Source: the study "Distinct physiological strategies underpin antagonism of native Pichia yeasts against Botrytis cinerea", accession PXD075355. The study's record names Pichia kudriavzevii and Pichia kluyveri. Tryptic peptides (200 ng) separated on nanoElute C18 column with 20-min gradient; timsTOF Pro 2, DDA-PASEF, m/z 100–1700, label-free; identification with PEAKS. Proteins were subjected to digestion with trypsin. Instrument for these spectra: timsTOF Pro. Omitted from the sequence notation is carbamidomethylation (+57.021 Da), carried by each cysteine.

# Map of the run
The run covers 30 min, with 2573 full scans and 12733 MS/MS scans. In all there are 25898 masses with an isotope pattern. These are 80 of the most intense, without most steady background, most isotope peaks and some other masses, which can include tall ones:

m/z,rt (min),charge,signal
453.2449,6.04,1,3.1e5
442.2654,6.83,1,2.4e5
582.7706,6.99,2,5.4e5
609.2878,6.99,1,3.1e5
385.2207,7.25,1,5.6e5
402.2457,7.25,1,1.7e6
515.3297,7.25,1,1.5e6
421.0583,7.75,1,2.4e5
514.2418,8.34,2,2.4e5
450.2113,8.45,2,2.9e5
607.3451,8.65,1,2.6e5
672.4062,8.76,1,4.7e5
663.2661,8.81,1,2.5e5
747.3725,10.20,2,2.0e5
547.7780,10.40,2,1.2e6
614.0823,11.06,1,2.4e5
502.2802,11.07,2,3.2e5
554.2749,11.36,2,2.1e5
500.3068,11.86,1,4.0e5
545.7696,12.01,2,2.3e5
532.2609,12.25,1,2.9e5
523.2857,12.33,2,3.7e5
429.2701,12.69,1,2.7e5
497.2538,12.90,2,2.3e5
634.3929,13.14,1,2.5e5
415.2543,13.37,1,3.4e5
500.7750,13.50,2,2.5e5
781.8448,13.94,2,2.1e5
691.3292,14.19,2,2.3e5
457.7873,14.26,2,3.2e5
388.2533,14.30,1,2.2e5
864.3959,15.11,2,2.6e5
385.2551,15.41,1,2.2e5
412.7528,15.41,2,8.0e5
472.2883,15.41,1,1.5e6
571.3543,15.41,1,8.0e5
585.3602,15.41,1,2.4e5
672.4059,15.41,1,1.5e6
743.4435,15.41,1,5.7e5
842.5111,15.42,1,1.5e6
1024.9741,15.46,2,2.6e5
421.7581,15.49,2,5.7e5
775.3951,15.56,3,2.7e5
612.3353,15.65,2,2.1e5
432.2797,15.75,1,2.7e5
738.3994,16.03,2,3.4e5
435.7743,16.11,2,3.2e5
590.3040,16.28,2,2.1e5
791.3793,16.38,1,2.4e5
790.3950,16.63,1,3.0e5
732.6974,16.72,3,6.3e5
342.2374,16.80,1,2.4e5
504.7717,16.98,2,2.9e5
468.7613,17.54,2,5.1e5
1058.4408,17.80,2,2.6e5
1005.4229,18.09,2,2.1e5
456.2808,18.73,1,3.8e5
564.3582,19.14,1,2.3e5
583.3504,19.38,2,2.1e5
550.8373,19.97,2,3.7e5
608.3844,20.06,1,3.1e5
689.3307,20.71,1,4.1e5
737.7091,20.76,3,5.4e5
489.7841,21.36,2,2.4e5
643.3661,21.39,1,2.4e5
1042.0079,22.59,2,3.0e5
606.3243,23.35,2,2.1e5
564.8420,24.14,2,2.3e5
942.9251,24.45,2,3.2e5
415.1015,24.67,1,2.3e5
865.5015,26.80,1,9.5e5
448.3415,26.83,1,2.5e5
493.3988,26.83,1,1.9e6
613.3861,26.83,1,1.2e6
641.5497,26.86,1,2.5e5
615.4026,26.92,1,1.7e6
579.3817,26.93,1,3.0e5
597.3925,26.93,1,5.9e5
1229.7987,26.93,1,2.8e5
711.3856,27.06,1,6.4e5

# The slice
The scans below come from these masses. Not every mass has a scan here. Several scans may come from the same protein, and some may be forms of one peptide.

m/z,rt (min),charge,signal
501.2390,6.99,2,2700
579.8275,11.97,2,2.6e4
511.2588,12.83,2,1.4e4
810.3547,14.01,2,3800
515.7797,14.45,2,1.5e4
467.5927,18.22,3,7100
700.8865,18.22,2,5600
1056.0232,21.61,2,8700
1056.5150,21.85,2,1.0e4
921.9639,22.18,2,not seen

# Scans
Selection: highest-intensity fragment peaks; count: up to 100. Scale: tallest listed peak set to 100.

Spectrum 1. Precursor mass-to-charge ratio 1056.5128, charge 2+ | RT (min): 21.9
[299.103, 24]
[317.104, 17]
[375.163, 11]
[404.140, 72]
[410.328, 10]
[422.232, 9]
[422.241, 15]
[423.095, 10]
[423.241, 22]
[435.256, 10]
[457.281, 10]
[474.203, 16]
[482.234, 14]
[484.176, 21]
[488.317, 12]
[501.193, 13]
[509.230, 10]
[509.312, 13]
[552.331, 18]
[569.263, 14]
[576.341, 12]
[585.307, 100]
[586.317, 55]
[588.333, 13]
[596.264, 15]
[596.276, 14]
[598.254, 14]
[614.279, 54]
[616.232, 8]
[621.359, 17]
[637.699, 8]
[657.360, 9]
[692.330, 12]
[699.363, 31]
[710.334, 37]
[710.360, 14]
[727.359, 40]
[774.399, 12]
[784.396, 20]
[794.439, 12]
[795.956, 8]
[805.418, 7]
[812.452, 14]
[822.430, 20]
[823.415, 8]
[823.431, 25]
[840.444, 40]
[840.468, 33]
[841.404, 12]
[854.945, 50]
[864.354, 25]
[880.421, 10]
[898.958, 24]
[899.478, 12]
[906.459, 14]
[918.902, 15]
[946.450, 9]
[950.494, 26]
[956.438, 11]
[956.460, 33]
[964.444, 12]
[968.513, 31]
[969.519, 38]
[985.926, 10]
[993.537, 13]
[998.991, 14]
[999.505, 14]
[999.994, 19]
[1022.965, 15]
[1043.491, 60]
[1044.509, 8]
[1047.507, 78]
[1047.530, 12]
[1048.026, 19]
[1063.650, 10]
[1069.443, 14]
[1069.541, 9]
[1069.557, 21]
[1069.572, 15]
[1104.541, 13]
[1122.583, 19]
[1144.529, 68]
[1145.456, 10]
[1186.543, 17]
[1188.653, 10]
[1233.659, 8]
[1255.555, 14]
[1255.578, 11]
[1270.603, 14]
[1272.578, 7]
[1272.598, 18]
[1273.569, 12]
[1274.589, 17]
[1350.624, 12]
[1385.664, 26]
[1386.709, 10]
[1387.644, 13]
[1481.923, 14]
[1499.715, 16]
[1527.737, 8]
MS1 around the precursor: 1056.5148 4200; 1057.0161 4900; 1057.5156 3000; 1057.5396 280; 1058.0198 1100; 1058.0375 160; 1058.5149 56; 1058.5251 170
Peak labels: [(299.103, "b3-H2O"), (317.104, "b3"), (404.140, "b4"), (422.241, "y4"), (484.176, "b5-NH3"), (501.193, "b5"), (585.307, "y5"), (596.264, "b6-H2O"), (614.279, "b6"), (699.363, "a7"), (710.334, "b7-NH3"), (710.360, "y7-NH3"), (727.359, "b7"), (784.396, "y8"), (812.452, "a8"), (822.430, "b8-H2O"), (823.415, "b8-NH3"), (840.444, "b8"), (841.404, "y9"), (854.945, "y17²⁺"), (950.494, "b9-H2O"), (956.438, "y10"), (968.513, "b9"), (969.519, "b9 isotope"), (998.991, "y20²⁺"), (1043.491, "y11"), (1047.507, "precursor-H2O²⁺"), (1069.557, "b10"), (1144.529, "y12"), (1255.555, "y13-NH3"), (1272.578, "y13"), (1385.664, "b14"), (1527.737, "b16")]
Suggested sequence: DSNSPIILQTSN[Deamidated]GGAAYFAGK
Probability: 98%
Next best: nothing close

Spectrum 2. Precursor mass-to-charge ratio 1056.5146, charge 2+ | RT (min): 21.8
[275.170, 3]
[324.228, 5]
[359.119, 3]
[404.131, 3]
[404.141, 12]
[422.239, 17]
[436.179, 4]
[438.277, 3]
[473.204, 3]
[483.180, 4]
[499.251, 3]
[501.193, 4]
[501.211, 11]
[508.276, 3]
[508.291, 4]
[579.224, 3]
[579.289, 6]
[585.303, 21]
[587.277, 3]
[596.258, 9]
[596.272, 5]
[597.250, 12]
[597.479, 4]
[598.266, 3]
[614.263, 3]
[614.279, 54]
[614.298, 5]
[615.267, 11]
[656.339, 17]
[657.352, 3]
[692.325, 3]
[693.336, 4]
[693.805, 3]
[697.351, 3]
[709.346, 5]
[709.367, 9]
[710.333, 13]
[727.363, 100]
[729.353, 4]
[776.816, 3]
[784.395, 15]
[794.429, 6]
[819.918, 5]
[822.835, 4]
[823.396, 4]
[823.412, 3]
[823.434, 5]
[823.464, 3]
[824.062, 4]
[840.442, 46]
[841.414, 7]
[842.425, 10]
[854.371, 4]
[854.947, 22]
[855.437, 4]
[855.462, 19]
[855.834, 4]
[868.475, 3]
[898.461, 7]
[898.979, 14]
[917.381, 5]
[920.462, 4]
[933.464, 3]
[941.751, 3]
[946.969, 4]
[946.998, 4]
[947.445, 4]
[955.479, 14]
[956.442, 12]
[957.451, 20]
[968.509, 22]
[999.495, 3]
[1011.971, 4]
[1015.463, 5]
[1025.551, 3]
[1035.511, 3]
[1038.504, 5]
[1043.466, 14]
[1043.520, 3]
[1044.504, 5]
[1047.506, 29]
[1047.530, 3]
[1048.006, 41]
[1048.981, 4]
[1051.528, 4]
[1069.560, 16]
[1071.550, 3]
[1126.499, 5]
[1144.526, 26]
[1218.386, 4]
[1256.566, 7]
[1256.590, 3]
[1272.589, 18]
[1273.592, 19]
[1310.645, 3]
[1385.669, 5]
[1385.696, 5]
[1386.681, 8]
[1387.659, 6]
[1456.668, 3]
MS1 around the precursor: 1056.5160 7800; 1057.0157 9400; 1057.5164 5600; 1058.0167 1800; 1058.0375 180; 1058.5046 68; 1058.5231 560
Same precursor as scan 1 and at about the same time. The peaks in common include scan 1's y4, y5, y8, y9, y10, y12, y13 and y17²⁺.
Peak labels: [(275.170, "y3"), (324.228, "internal-PII"), (404.141, "b4"), (422.239, "y4"), (483.180, "b5-H2O"), (501.193, "b5"), (585.303, "y5"), (596.272, "b6-H2O"), (597.250, "b6-NH3"), (614.279, "b6"), (656.339, "y6"), (693.336, "y14²⁺"), (709.346, "b7-H2O"), (710.333, "b7-NH3"), (727.363, "b7"), (784.395, "y8"), (823.412, "b8-NH3"), (840.442, "b8"), (841.414, "y9"), (854.947, "y17²⁺"), (898.461, "y18²⁺"), (946.969, "y19-NH3²⁺"), (955.479, "y19²⁺"), (956.442, "y10"), (968.509, "b9"), (1043.466, "y11"), (1047.506, "precursor-H2O²⁺"), (1048.006, "precursor-NH3²⁺"), (1051.528, "b10-H2O"), (1069.560, "b10"), (1126.499, "y12-H2O"), (1144.526, "y12"), (1272.589, "y13"), (1273.592, "y13 isotope"), (1385.669, "b14"), (1386.681, "b14 isotope"), (1456.668, "b15")]
Suggested sequence: DSNSPIILQTSN[Deamidated]GGAAYFAGK
Probability: 98%
Next best: nothing close

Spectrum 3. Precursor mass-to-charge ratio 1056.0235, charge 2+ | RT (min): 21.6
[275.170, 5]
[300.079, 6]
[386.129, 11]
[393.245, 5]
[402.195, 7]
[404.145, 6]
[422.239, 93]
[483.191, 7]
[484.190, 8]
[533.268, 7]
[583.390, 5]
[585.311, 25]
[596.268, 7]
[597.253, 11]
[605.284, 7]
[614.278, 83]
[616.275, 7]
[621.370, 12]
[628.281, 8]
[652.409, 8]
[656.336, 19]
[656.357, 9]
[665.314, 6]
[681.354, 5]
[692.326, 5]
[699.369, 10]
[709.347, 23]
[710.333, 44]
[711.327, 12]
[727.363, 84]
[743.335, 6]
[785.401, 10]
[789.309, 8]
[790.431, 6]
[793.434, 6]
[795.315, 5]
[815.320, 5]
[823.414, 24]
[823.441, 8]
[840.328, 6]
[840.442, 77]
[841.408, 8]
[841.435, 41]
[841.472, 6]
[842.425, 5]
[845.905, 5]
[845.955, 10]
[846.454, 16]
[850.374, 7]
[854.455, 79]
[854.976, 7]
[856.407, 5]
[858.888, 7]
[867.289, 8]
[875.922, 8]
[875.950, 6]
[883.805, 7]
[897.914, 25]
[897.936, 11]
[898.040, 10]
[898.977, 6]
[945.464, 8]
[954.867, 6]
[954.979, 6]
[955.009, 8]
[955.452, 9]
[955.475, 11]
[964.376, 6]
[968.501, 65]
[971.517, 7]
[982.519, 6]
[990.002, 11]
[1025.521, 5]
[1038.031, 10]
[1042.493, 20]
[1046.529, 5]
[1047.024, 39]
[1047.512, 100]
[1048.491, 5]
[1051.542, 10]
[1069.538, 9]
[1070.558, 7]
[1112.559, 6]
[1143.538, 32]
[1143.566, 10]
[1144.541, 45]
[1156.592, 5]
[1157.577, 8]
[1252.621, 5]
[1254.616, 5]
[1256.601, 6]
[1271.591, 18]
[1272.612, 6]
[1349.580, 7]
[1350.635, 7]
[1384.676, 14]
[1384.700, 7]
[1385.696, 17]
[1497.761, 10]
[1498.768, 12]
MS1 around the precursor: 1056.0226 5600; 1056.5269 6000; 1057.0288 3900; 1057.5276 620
Relative to scan 1, this peptide measures about 0.98 Da lighter. Shared peaks include scan 1's b6, b7, b8, b9, b10, y4, y5 and y9. Shifted by that mass: scan 1's b14 to 1384.676, y10 to 955.452, y11 to 1042.493, y12 to 1143.538, y13 to 1271.591.
Peak labels: [(275.170, "y3"), (300.079, "b3-NH3"), (386.129, "b4-H2O"), (404.145, "b4"), (422.239, "y4"), (483.191, "b5-H2O"), (585.311, "y5"), (596.268, "b6-H2O"), (597.253, "b6-NH3"), (614.278, "b6"), (656.336, "y6"), (699.369, "a7"), (709.347, "b7-H2O"), (710.333, "b7-NH3"), (727.363, "b7"), (823.414, "b8-NH3"), (840.442, "b8"), (841.408, "y9"), (845.955, "y17-NH3²⁺"), (846.454, "y17-NH3²⁺ isotope"), (854.455, "y17²⁺"), (955.009, "y19²⁺"), (955.452, "y10"), (968.501, "b9"), (990.002, "y20-NH3²⁺"), (1042.493, "y11"), (1047.024, "precursor-H2O²⁺"), (1047.512, "precursor-NH3²⁺"), (1051.542, "b10-H2O"), (1069.538, "b10"), (1143.538, "y12"), (1144.541, "y12 isotope"), (1156.592, "b11"), (1252.621, "b12-H2O"), (1271.591, "y13"), (1384.676, "b14"), (1497.761, "y15"), (1498.768, "y15 isotope")]
Suggested sequence: DSNSPIILQTSNGGAAYFAGK
Probability: 99%
Next best: nothing close

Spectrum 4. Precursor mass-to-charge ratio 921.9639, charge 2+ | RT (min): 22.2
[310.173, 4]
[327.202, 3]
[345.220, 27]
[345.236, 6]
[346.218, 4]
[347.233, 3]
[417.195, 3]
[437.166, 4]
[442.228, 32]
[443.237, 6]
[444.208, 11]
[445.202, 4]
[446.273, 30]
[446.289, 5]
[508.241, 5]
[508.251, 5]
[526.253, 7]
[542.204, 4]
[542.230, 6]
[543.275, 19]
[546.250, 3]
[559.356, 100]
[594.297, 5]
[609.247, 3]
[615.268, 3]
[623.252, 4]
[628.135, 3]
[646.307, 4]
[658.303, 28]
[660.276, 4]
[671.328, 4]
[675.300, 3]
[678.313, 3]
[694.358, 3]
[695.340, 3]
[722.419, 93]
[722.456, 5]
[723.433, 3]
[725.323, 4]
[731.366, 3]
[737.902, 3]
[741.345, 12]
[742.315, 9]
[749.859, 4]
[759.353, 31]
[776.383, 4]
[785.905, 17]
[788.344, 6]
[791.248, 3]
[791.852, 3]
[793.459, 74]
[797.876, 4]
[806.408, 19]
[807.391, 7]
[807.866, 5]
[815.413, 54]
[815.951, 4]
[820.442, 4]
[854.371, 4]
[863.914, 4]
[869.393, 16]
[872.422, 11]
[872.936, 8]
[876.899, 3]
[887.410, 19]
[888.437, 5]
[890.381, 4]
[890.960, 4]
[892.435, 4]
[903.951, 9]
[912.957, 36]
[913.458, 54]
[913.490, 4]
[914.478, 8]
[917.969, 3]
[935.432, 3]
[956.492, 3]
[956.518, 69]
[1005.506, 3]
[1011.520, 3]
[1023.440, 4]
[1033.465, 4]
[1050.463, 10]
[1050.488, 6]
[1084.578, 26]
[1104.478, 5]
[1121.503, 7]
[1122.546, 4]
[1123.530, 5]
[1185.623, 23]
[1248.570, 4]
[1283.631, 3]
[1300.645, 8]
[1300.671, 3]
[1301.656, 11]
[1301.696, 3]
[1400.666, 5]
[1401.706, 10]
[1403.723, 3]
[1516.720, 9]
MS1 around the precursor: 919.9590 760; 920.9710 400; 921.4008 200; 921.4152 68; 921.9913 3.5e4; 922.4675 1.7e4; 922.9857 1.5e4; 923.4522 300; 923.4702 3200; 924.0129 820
Peak labels: [(310.173, "b3-NH3"), (327.202, "b3"), (345.220, "y3"), (442.228, "b4"), (444.208, "internal-NLDT"), (446.273, "y4"), (526.253, "b5-NH3"), (543.275, "b5"), (559.356, "y5"), (658.303, "b6"), (722.419, "y6"), (741.345, "b7-H2O"), (742.315, "b7-NH3"), (749.859, "y13-H2O²⁺"), (759.353, "b7"), (793.459, "y7"), (806.408, "y14-H2O²⁺"), (815.413, "y14²⁺"), (863.914, "y15-NH3²⁺"), (869.393, "b8-H2O"), (872.422, "y15²⁺"), (887.410, "b8"), (912.957, "precursor-H2O²⁺"), (913.458, "precursor-NH3²⁺"), (956.518, "y8"), (1033.465, "b9-NH3"), (1050.463, "b9"), (1084.578, "y9"), (1104.478, "b10-NH3"), (1121.503, "b10"), (1185.623, "y10"), (1283.631, "y11-NH3"), (1300.645, "y11"), (1301.656, "y11 isotope"), (1401.706, "y12"), (1516.720, "y13")]
Suggested sequence: VNLDTDTQYAYLTGIR
Probability: 60%
Next best: VNIDTDTQYAYLTGIR 40%
The sequence fits with Ile and with Leu.

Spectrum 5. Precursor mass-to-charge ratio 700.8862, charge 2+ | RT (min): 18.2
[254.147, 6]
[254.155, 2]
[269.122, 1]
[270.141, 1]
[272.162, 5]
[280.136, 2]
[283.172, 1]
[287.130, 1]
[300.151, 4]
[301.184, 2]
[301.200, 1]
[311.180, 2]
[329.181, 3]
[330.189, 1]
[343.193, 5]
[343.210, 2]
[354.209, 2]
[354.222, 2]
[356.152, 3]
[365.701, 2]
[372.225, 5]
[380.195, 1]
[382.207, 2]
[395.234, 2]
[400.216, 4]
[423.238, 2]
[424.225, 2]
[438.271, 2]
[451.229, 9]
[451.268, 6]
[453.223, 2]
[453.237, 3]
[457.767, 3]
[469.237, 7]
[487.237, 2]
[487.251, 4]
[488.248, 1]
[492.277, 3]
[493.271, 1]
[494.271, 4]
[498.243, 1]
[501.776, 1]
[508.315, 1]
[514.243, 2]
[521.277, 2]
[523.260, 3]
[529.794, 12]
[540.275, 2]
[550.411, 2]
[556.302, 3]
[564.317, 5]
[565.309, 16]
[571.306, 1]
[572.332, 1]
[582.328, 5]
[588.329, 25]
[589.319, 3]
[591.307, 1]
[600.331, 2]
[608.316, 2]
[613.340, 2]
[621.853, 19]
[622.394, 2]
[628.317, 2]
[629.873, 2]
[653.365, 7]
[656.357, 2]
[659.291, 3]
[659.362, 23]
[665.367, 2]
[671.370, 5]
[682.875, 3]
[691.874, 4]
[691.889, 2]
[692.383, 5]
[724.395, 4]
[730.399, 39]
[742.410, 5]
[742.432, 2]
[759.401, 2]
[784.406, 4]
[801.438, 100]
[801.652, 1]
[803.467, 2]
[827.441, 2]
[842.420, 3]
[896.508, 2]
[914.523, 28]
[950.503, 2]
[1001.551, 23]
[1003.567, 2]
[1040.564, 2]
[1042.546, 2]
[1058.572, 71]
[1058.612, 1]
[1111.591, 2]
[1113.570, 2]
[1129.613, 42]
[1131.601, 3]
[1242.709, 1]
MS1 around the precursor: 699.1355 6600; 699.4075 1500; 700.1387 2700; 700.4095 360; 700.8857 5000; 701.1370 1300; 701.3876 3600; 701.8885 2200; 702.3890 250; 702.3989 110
Peak labels: [(254.147, "b3-H2O"), (272.162, "b3"), (329.181, "internal-SIAG"), (343.193, "b4"), (372.225, "a5"), (382.207, "b5-H2O"), (400.216, "b5"), (451.268, "y3"), (457.767, "y8²⁺"), (469.237, "b6-H2O"), (487.251, "b6"), (492.277, "y9-H2O²⁺"), (521.277, "y10-NH3²⁺"), (529.794, "y10²⁺"), (556.302, "y11-H2O²⁺"), (565.309, "y11²⁺"), (571.306, "y4-NH3"), (582.328, "b7-H2O"), (588.329, "y4"), (600.331, "b7"), (613.340, "y12-NH3²⁺"), (621.853, "y12²⁺"), (653.365, "b8-H2O"), (656.357, "y13-H2O²⁺"), (659.362, "y5"), (665.367, "y13²⁺"), (671.370, "b8"), (691.874, "precursor-H2O²⁺"), (692.383, "precursor-NH3²⁺"), (724.395, "b9-H2O"), (730.399, "y6"), (742.410, "b9"), (784.406, "y7-NH3"), (801.438, "y7"), (914.523, "y8"), (950.503, "b11"), (1001.551, "y9"), (1040.564, "y10-H2O"), (1058.572, "y10"), (1111.591, "y11-H2O"), (1113.570, "b12"), (1129.613, "y11"), (1242.709, "y12")]
Suggested sequence: ASIAGSIAAAHYIR
Probability: 99%
Next best: nothing close

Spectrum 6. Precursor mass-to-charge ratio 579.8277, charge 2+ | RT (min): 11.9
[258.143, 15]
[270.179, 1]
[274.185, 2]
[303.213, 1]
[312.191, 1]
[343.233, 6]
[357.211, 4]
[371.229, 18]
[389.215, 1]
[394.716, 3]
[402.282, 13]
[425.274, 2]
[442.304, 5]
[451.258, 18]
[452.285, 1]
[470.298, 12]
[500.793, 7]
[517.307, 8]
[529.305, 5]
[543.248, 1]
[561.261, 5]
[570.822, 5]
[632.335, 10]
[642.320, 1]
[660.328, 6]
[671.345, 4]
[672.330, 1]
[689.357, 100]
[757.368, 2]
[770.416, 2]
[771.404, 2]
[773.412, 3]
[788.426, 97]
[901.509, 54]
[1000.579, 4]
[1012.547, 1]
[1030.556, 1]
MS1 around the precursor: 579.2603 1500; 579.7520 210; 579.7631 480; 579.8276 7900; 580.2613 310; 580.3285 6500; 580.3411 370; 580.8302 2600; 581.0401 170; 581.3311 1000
Peak labels: [(258.143, "b3"), (270.179, "internal-GVI"), (303.213, "y2"), (343.233, "a4"), (371.229, "b4"), (394.716, "y7²⁺"), (402.282, "y3"), (442.304, "a5"), (451.258, "y8²⁺"), (452.285, "b5-H2O"), (470.298, "b5"), (500.793, "y9²⁺"), (517.307, "y4"), (529.305, "y10²⁺"), (570.822, "precursor-H2O²⁺"), (632.335, "y5"), (671.345, "y6-H2O"), (672.330, "y6-NH3"), (689.357, "y6"), (757.368, "b8"), (770.416, "y7-H2O"), (771.404, "y7-NH3"), (788.426, "y7"), (901.509, "y8"), (1000.579, "y9"), (1012.547, "b10")]
Suggested sequence: TGVIVGDDVRK
Probability: 99%
Next best: nothing close

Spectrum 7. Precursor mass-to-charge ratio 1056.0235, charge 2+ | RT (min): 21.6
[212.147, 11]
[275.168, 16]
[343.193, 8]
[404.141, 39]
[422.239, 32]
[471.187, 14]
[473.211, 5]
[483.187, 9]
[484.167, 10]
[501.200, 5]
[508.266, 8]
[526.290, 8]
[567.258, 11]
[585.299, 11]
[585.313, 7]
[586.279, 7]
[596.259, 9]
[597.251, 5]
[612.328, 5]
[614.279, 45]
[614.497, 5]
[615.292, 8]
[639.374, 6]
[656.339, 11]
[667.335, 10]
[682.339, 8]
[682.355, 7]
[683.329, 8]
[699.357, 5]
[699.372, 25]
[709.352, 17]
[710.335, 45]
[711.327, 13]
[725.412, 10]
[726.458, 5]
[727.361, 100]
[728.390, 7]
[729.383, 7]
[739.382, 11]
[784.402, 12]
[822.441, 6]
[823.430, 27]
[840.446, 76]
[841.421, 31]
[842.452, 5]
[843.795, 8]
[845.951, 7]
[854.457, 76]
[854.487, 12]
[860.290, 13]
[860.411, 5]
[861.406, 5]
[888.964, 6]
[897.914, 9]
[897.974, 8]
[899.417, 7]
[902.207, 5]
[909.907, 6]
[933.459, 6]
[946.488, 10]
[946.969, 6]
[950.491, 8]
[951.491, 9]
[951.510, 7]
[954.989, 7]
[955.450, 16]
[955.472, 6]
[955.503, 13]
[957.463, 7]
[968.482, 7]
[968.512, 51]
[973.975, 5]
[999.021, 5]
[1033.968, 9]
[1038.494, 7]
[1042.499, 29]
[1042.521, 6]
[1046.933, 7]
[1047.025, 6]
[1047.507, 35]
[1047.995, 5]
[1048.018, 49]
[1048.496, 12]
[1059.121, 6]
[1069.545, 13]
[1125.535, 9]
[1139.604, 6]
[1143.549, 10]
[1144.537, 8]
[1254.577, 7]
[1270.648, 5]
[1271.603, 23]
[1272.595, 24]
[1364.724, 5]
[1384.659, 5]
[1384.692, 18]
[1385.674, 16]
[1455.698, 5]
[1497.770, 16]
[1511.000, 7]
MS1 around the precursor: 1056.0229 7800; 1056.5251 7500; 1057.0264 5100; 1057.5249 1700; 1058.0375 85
The same precursor as scan 3 and at about the same time. Shared peaks include scan 3's y9, y10, y11, y12, y13, y15, y17²⁺ and y19²⁺.
Peak labels: [(275.168, "y3"), (404.141, "b4"), (422.239, "y4"), (483.187, "b5-H2O"), (484.167, "b5-NH3"), (501.200, "b5"), (585.299, "y5"), (586.279, "a6"), (596.259, "b6-H2O"), (597.251, "b6-NH3"), (614.279, "b6"), (656.339, "y6"), (699.372, "a7"), (709.352, "b7-H2O"), (710.335, "b7-NH3"), (727.361, "b7"), (784.402, "y8"), (822.441, "b8-H2O"), (823.430, "b8-NH3"), (840.446, "b8"), (841.421, "y9"), (845.951, "y17-NH3²⁺"), (854.457, "y17²⁺"), (888.964, "y18-H2O²⁺"), (897.974, "y18²⁺"), (946.488, "y19-NH3²⁺"), (950.491, "b9-H2O"), (951.491, "b9-NH3"), (954.989, "y19²⁺"), (955.472, "y10"), (968.512, "b9"), (1042.499, "y11"), (1047.025, "precursor-H2O²⁺"), (1047.507, "precursor-NH3²⁺"), (1069.545, "b10"), (1125.535, "y12-H2O"), (1143.549, "y12"), (1254.577, "y13-NH3"), (1270.648, "b12"), (1271.603, "y13"), (1272.595, "y13 isotope"), (1384.659, "b14"), (1384.692, "y14"), (1455.698, "b15"), (1497.770, "y15")]
Suggested sequence: DSNSPIILQTSNGGAAYFAGK
Probability: 99%
Next best: nothing close

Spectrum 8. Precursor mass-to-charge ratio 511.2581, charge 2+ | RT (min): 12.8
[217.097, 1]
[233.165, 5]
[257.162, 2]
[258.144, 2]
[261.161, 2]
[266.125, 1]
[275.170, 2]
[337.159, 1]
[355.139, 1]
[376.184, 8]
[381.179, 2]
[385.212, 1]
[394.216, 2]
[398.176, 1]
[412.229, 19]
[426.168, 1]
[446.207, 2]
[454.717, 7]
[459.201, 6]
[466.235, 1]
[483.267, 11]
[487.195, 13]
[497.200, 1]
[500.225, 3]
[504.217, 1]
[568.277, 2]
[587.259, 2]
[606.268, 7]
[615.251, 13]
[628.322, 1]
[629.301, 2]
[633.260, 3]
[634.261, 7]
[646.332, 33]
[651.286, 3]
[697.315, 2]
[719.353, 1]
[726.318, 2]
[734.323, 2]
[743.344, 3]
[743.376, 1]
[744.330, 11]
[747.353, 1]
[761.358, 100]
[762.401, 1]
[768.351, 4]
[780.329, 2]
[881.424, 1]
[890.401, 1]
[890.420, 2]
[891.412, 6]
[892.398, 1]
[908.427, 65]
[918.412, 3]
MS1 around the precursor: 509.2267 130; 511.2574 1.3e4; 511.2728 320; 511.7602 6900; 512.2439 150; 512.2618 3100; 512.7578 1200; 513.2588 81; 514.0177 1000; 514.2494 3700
Peak labels: [(233.165, "a2"), (257.162, "y2-H2O"), (258.144, "y2-NH3"), (261.161, "b2"), (266.125, "internal-HQ"), (275.170, "y2"), (337.159, "internal-AHQ"), (376.184, "b3"), (381.179, "y6²⁺"), (412.229, "y3"), (426.168, "internal-FDY"), (446.207, "y7-NH3²⁺"), (454.717, "y7²⁺"), (466.235, "y4-NH3"), (483.267, "y4"), (487.195, "internal-DYAH"), (497.200, "internal-FDYA"), (500.225, "internal-YAHQ"), (629.301, "y5-NH3"), (646.332, "y5"), (719.353, "a6"), (743.344, "y6-H2O"), (744.330, "y6-NH3"), (747.353, "b6"), (761.358, "y6"), (890.420, "y7-H2O"), (891.412, "y7-NH3"), (908.427, "y7")]
Suggested sequence: LFDYAHQK
Probability: 99%
Next best: nothing close

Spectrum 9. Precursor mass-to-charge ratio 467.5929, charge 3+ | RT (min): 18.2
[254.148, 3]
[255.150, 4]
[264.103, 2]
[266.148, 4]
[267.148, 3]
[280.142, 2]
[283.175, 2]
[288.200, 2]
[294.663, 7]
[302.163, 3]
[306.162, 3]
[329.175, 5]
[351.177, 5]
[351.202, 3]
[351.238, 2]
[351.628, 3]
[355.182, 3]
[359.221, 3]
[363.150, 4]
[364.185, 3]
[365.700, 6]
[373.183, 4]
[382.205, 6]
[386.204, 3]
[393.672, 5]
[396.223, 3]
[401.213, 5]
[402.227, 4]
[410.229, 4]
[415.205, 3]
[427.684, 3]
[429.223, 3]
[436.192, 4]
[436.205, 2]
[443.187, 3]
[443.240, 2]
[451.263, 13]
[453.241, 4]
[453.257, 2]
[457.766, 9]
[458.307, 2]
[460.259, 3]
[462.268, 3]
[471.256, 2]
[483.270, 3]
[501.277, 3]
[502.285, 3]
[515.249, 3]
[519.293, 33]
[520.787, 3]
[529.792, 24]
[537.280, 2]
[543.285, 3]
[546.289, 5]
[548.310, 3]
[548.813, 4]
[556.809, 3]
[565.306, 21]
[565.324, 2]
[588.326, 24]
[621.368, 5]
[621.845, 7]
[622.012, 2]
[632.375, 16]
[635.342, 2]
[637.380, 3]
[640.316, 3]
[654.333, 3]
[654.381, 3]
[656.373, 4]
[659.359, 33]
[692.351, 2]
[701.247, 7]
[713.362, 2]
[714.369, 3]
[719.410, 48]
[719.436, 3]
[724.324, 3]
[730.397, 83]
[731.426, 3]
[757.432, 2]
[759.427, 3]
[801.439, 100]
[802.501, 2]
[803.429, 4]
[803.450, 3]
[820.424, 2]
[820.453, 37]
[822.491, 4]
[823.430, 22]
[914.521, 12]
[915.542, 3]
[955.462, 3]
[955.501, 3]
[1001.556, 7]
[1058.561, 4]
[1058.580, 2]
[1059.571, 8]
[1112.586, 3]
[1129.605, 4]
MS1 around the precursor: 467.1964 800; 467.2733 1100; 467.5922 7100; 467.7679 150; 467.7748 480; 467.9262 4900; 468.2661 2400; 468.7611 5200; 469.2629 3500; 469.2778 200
The same neutral mass as scan 5, at another charge and at about the same time. The peaks in common include that scan's y8, y8²⁺, y9, y10, y10²⁺, y11, y11²⁺ and y12²⁺.
Peak labels: [(254.148, "b3-H2O"), (288.200, "y2"), (294.663, "y4²⁺"), (351.177, "internal-AAAH"), (365.700, "y6²⁺"), (382.205, "b5-H2O"), (451.263, "y3"), (457.766, "y8²⁺"), (501.277, "y9²⁺"), (520.787, "y10-H2O²⁺"), (529.792, "y10²⁺"), (565.306, "y11²⁺"), (588.326, "y4"), (621.845, "y12²⁺"), (656.373, "y13-H2O²⁺"), (659.359, "y5"), (713.362, "y6-NH3"), (730.397, "y6"), (801.439, "y7"), (914.521, "y8"), (1001.556, "y9"), (1058.580, "y10"), (1112.586, "y11-NH3"), (1129.605, "y11")]
Suggested sequence: ASIAGSIAAAHYIR
Probability: 99%
Next best: nothing close

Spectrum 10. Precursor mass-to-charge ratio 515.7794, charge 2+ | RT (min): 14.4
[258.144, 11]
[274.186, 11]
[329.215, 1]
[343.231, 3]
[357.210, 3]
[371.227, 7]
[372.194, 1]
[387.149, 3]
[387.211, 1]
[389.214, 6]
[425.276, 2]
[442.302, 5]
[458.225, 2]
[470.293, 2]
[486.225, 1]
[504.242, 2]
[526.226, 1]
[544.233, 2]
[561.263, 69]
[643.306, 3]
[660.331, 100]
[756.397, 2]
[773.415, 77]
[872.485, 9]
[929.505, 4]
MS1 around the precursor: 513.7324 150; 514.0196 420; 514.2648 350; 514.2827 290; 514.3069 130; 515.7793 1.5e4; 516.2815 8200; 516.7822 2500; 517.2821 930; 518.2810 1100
Relative to scan 6, this peptide measures about 128.10 Da lighter. Shared peaks include scan 6's b3, b4 and b5. Shifted by that mass: scan 6's y3 to 274.186 (y2 here), y4 to 389.214 (y3 here), y5 to 504.242 (y4 here), y6 to 561.263 (y5 here), y7 to 660.331 (y6 here).
Peak labels: [(258.144, "b3"), (274.186, "y2"), (343.231, "a4"), (371.227, "b4"), (387.149, "internal-VGDD"), (387.211, "y7²⁺"), (389.214, "y3"), (442.302, "a5"), (470.293, "b5"), (486.225, "y4-H2O"), (504.242, "y4"), (544.233, "y5-NH3"), (561.263, "y5"), (643.306, "y6-NH3"), (660.331, "y6"), (756.397, "y7-NH3"), (773.415, "y7"), (872.485, "y8"), (929.505, "y9")]
Suggested sequence: TGVIVGDDVR
Probability: 99%
Next best: nothing close

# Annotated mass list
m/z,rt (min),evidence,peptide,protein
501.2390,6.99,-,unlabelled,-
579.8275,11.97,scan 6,TGVIVGDDVRK,Fructose-bisphosphate aldolase (A0AAV5R8F9)
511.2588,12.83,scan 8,LFDYAHQK,Fructose-bisphosphate aldolase (A0AAV5R8F9)
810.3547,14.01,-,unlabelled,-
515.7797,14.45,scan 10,TGVIVGDDVR,Fructose-bisphosphate aldolase (A0AAV5R8F9)
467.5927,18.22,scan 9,ASIAGSIAAAHYIR,Fructose-bisphosphate aldolase (A0AAV5R8F9)
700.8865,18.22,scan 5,ASIAGSIAAAHYIR,Fructose-bisphosphate aldolase (A0AAV5R8F9)
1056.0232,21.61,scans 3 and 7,DSNSPIILQTSNGGAAYFAGK,Fructose-bisphosphate aldolase (A0AAV5R8F9)
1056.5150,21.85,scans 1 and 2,DSNSPIILQTSN[Deamidated]GGAAYFAGK,Fructose-bisphosphate aldolase (A0AAV5R8F9)
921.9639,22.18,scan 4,VNLDTDTQYAYLTGIR (I or L uncertain),Fructose-bisphosphate aldolase (A0AAV5R8F9)

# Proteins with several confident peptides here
- Scans 1, 2, 3, 4, 5, 6, 7, 8, 9 and 10: 6 peptides of Fructose-bisphosphate aldolase (DAPK24_044280, A0AAV5R8F9). These scans cover residues 10-28, 52-72, 81-94 and 286-301 of its 360 residues.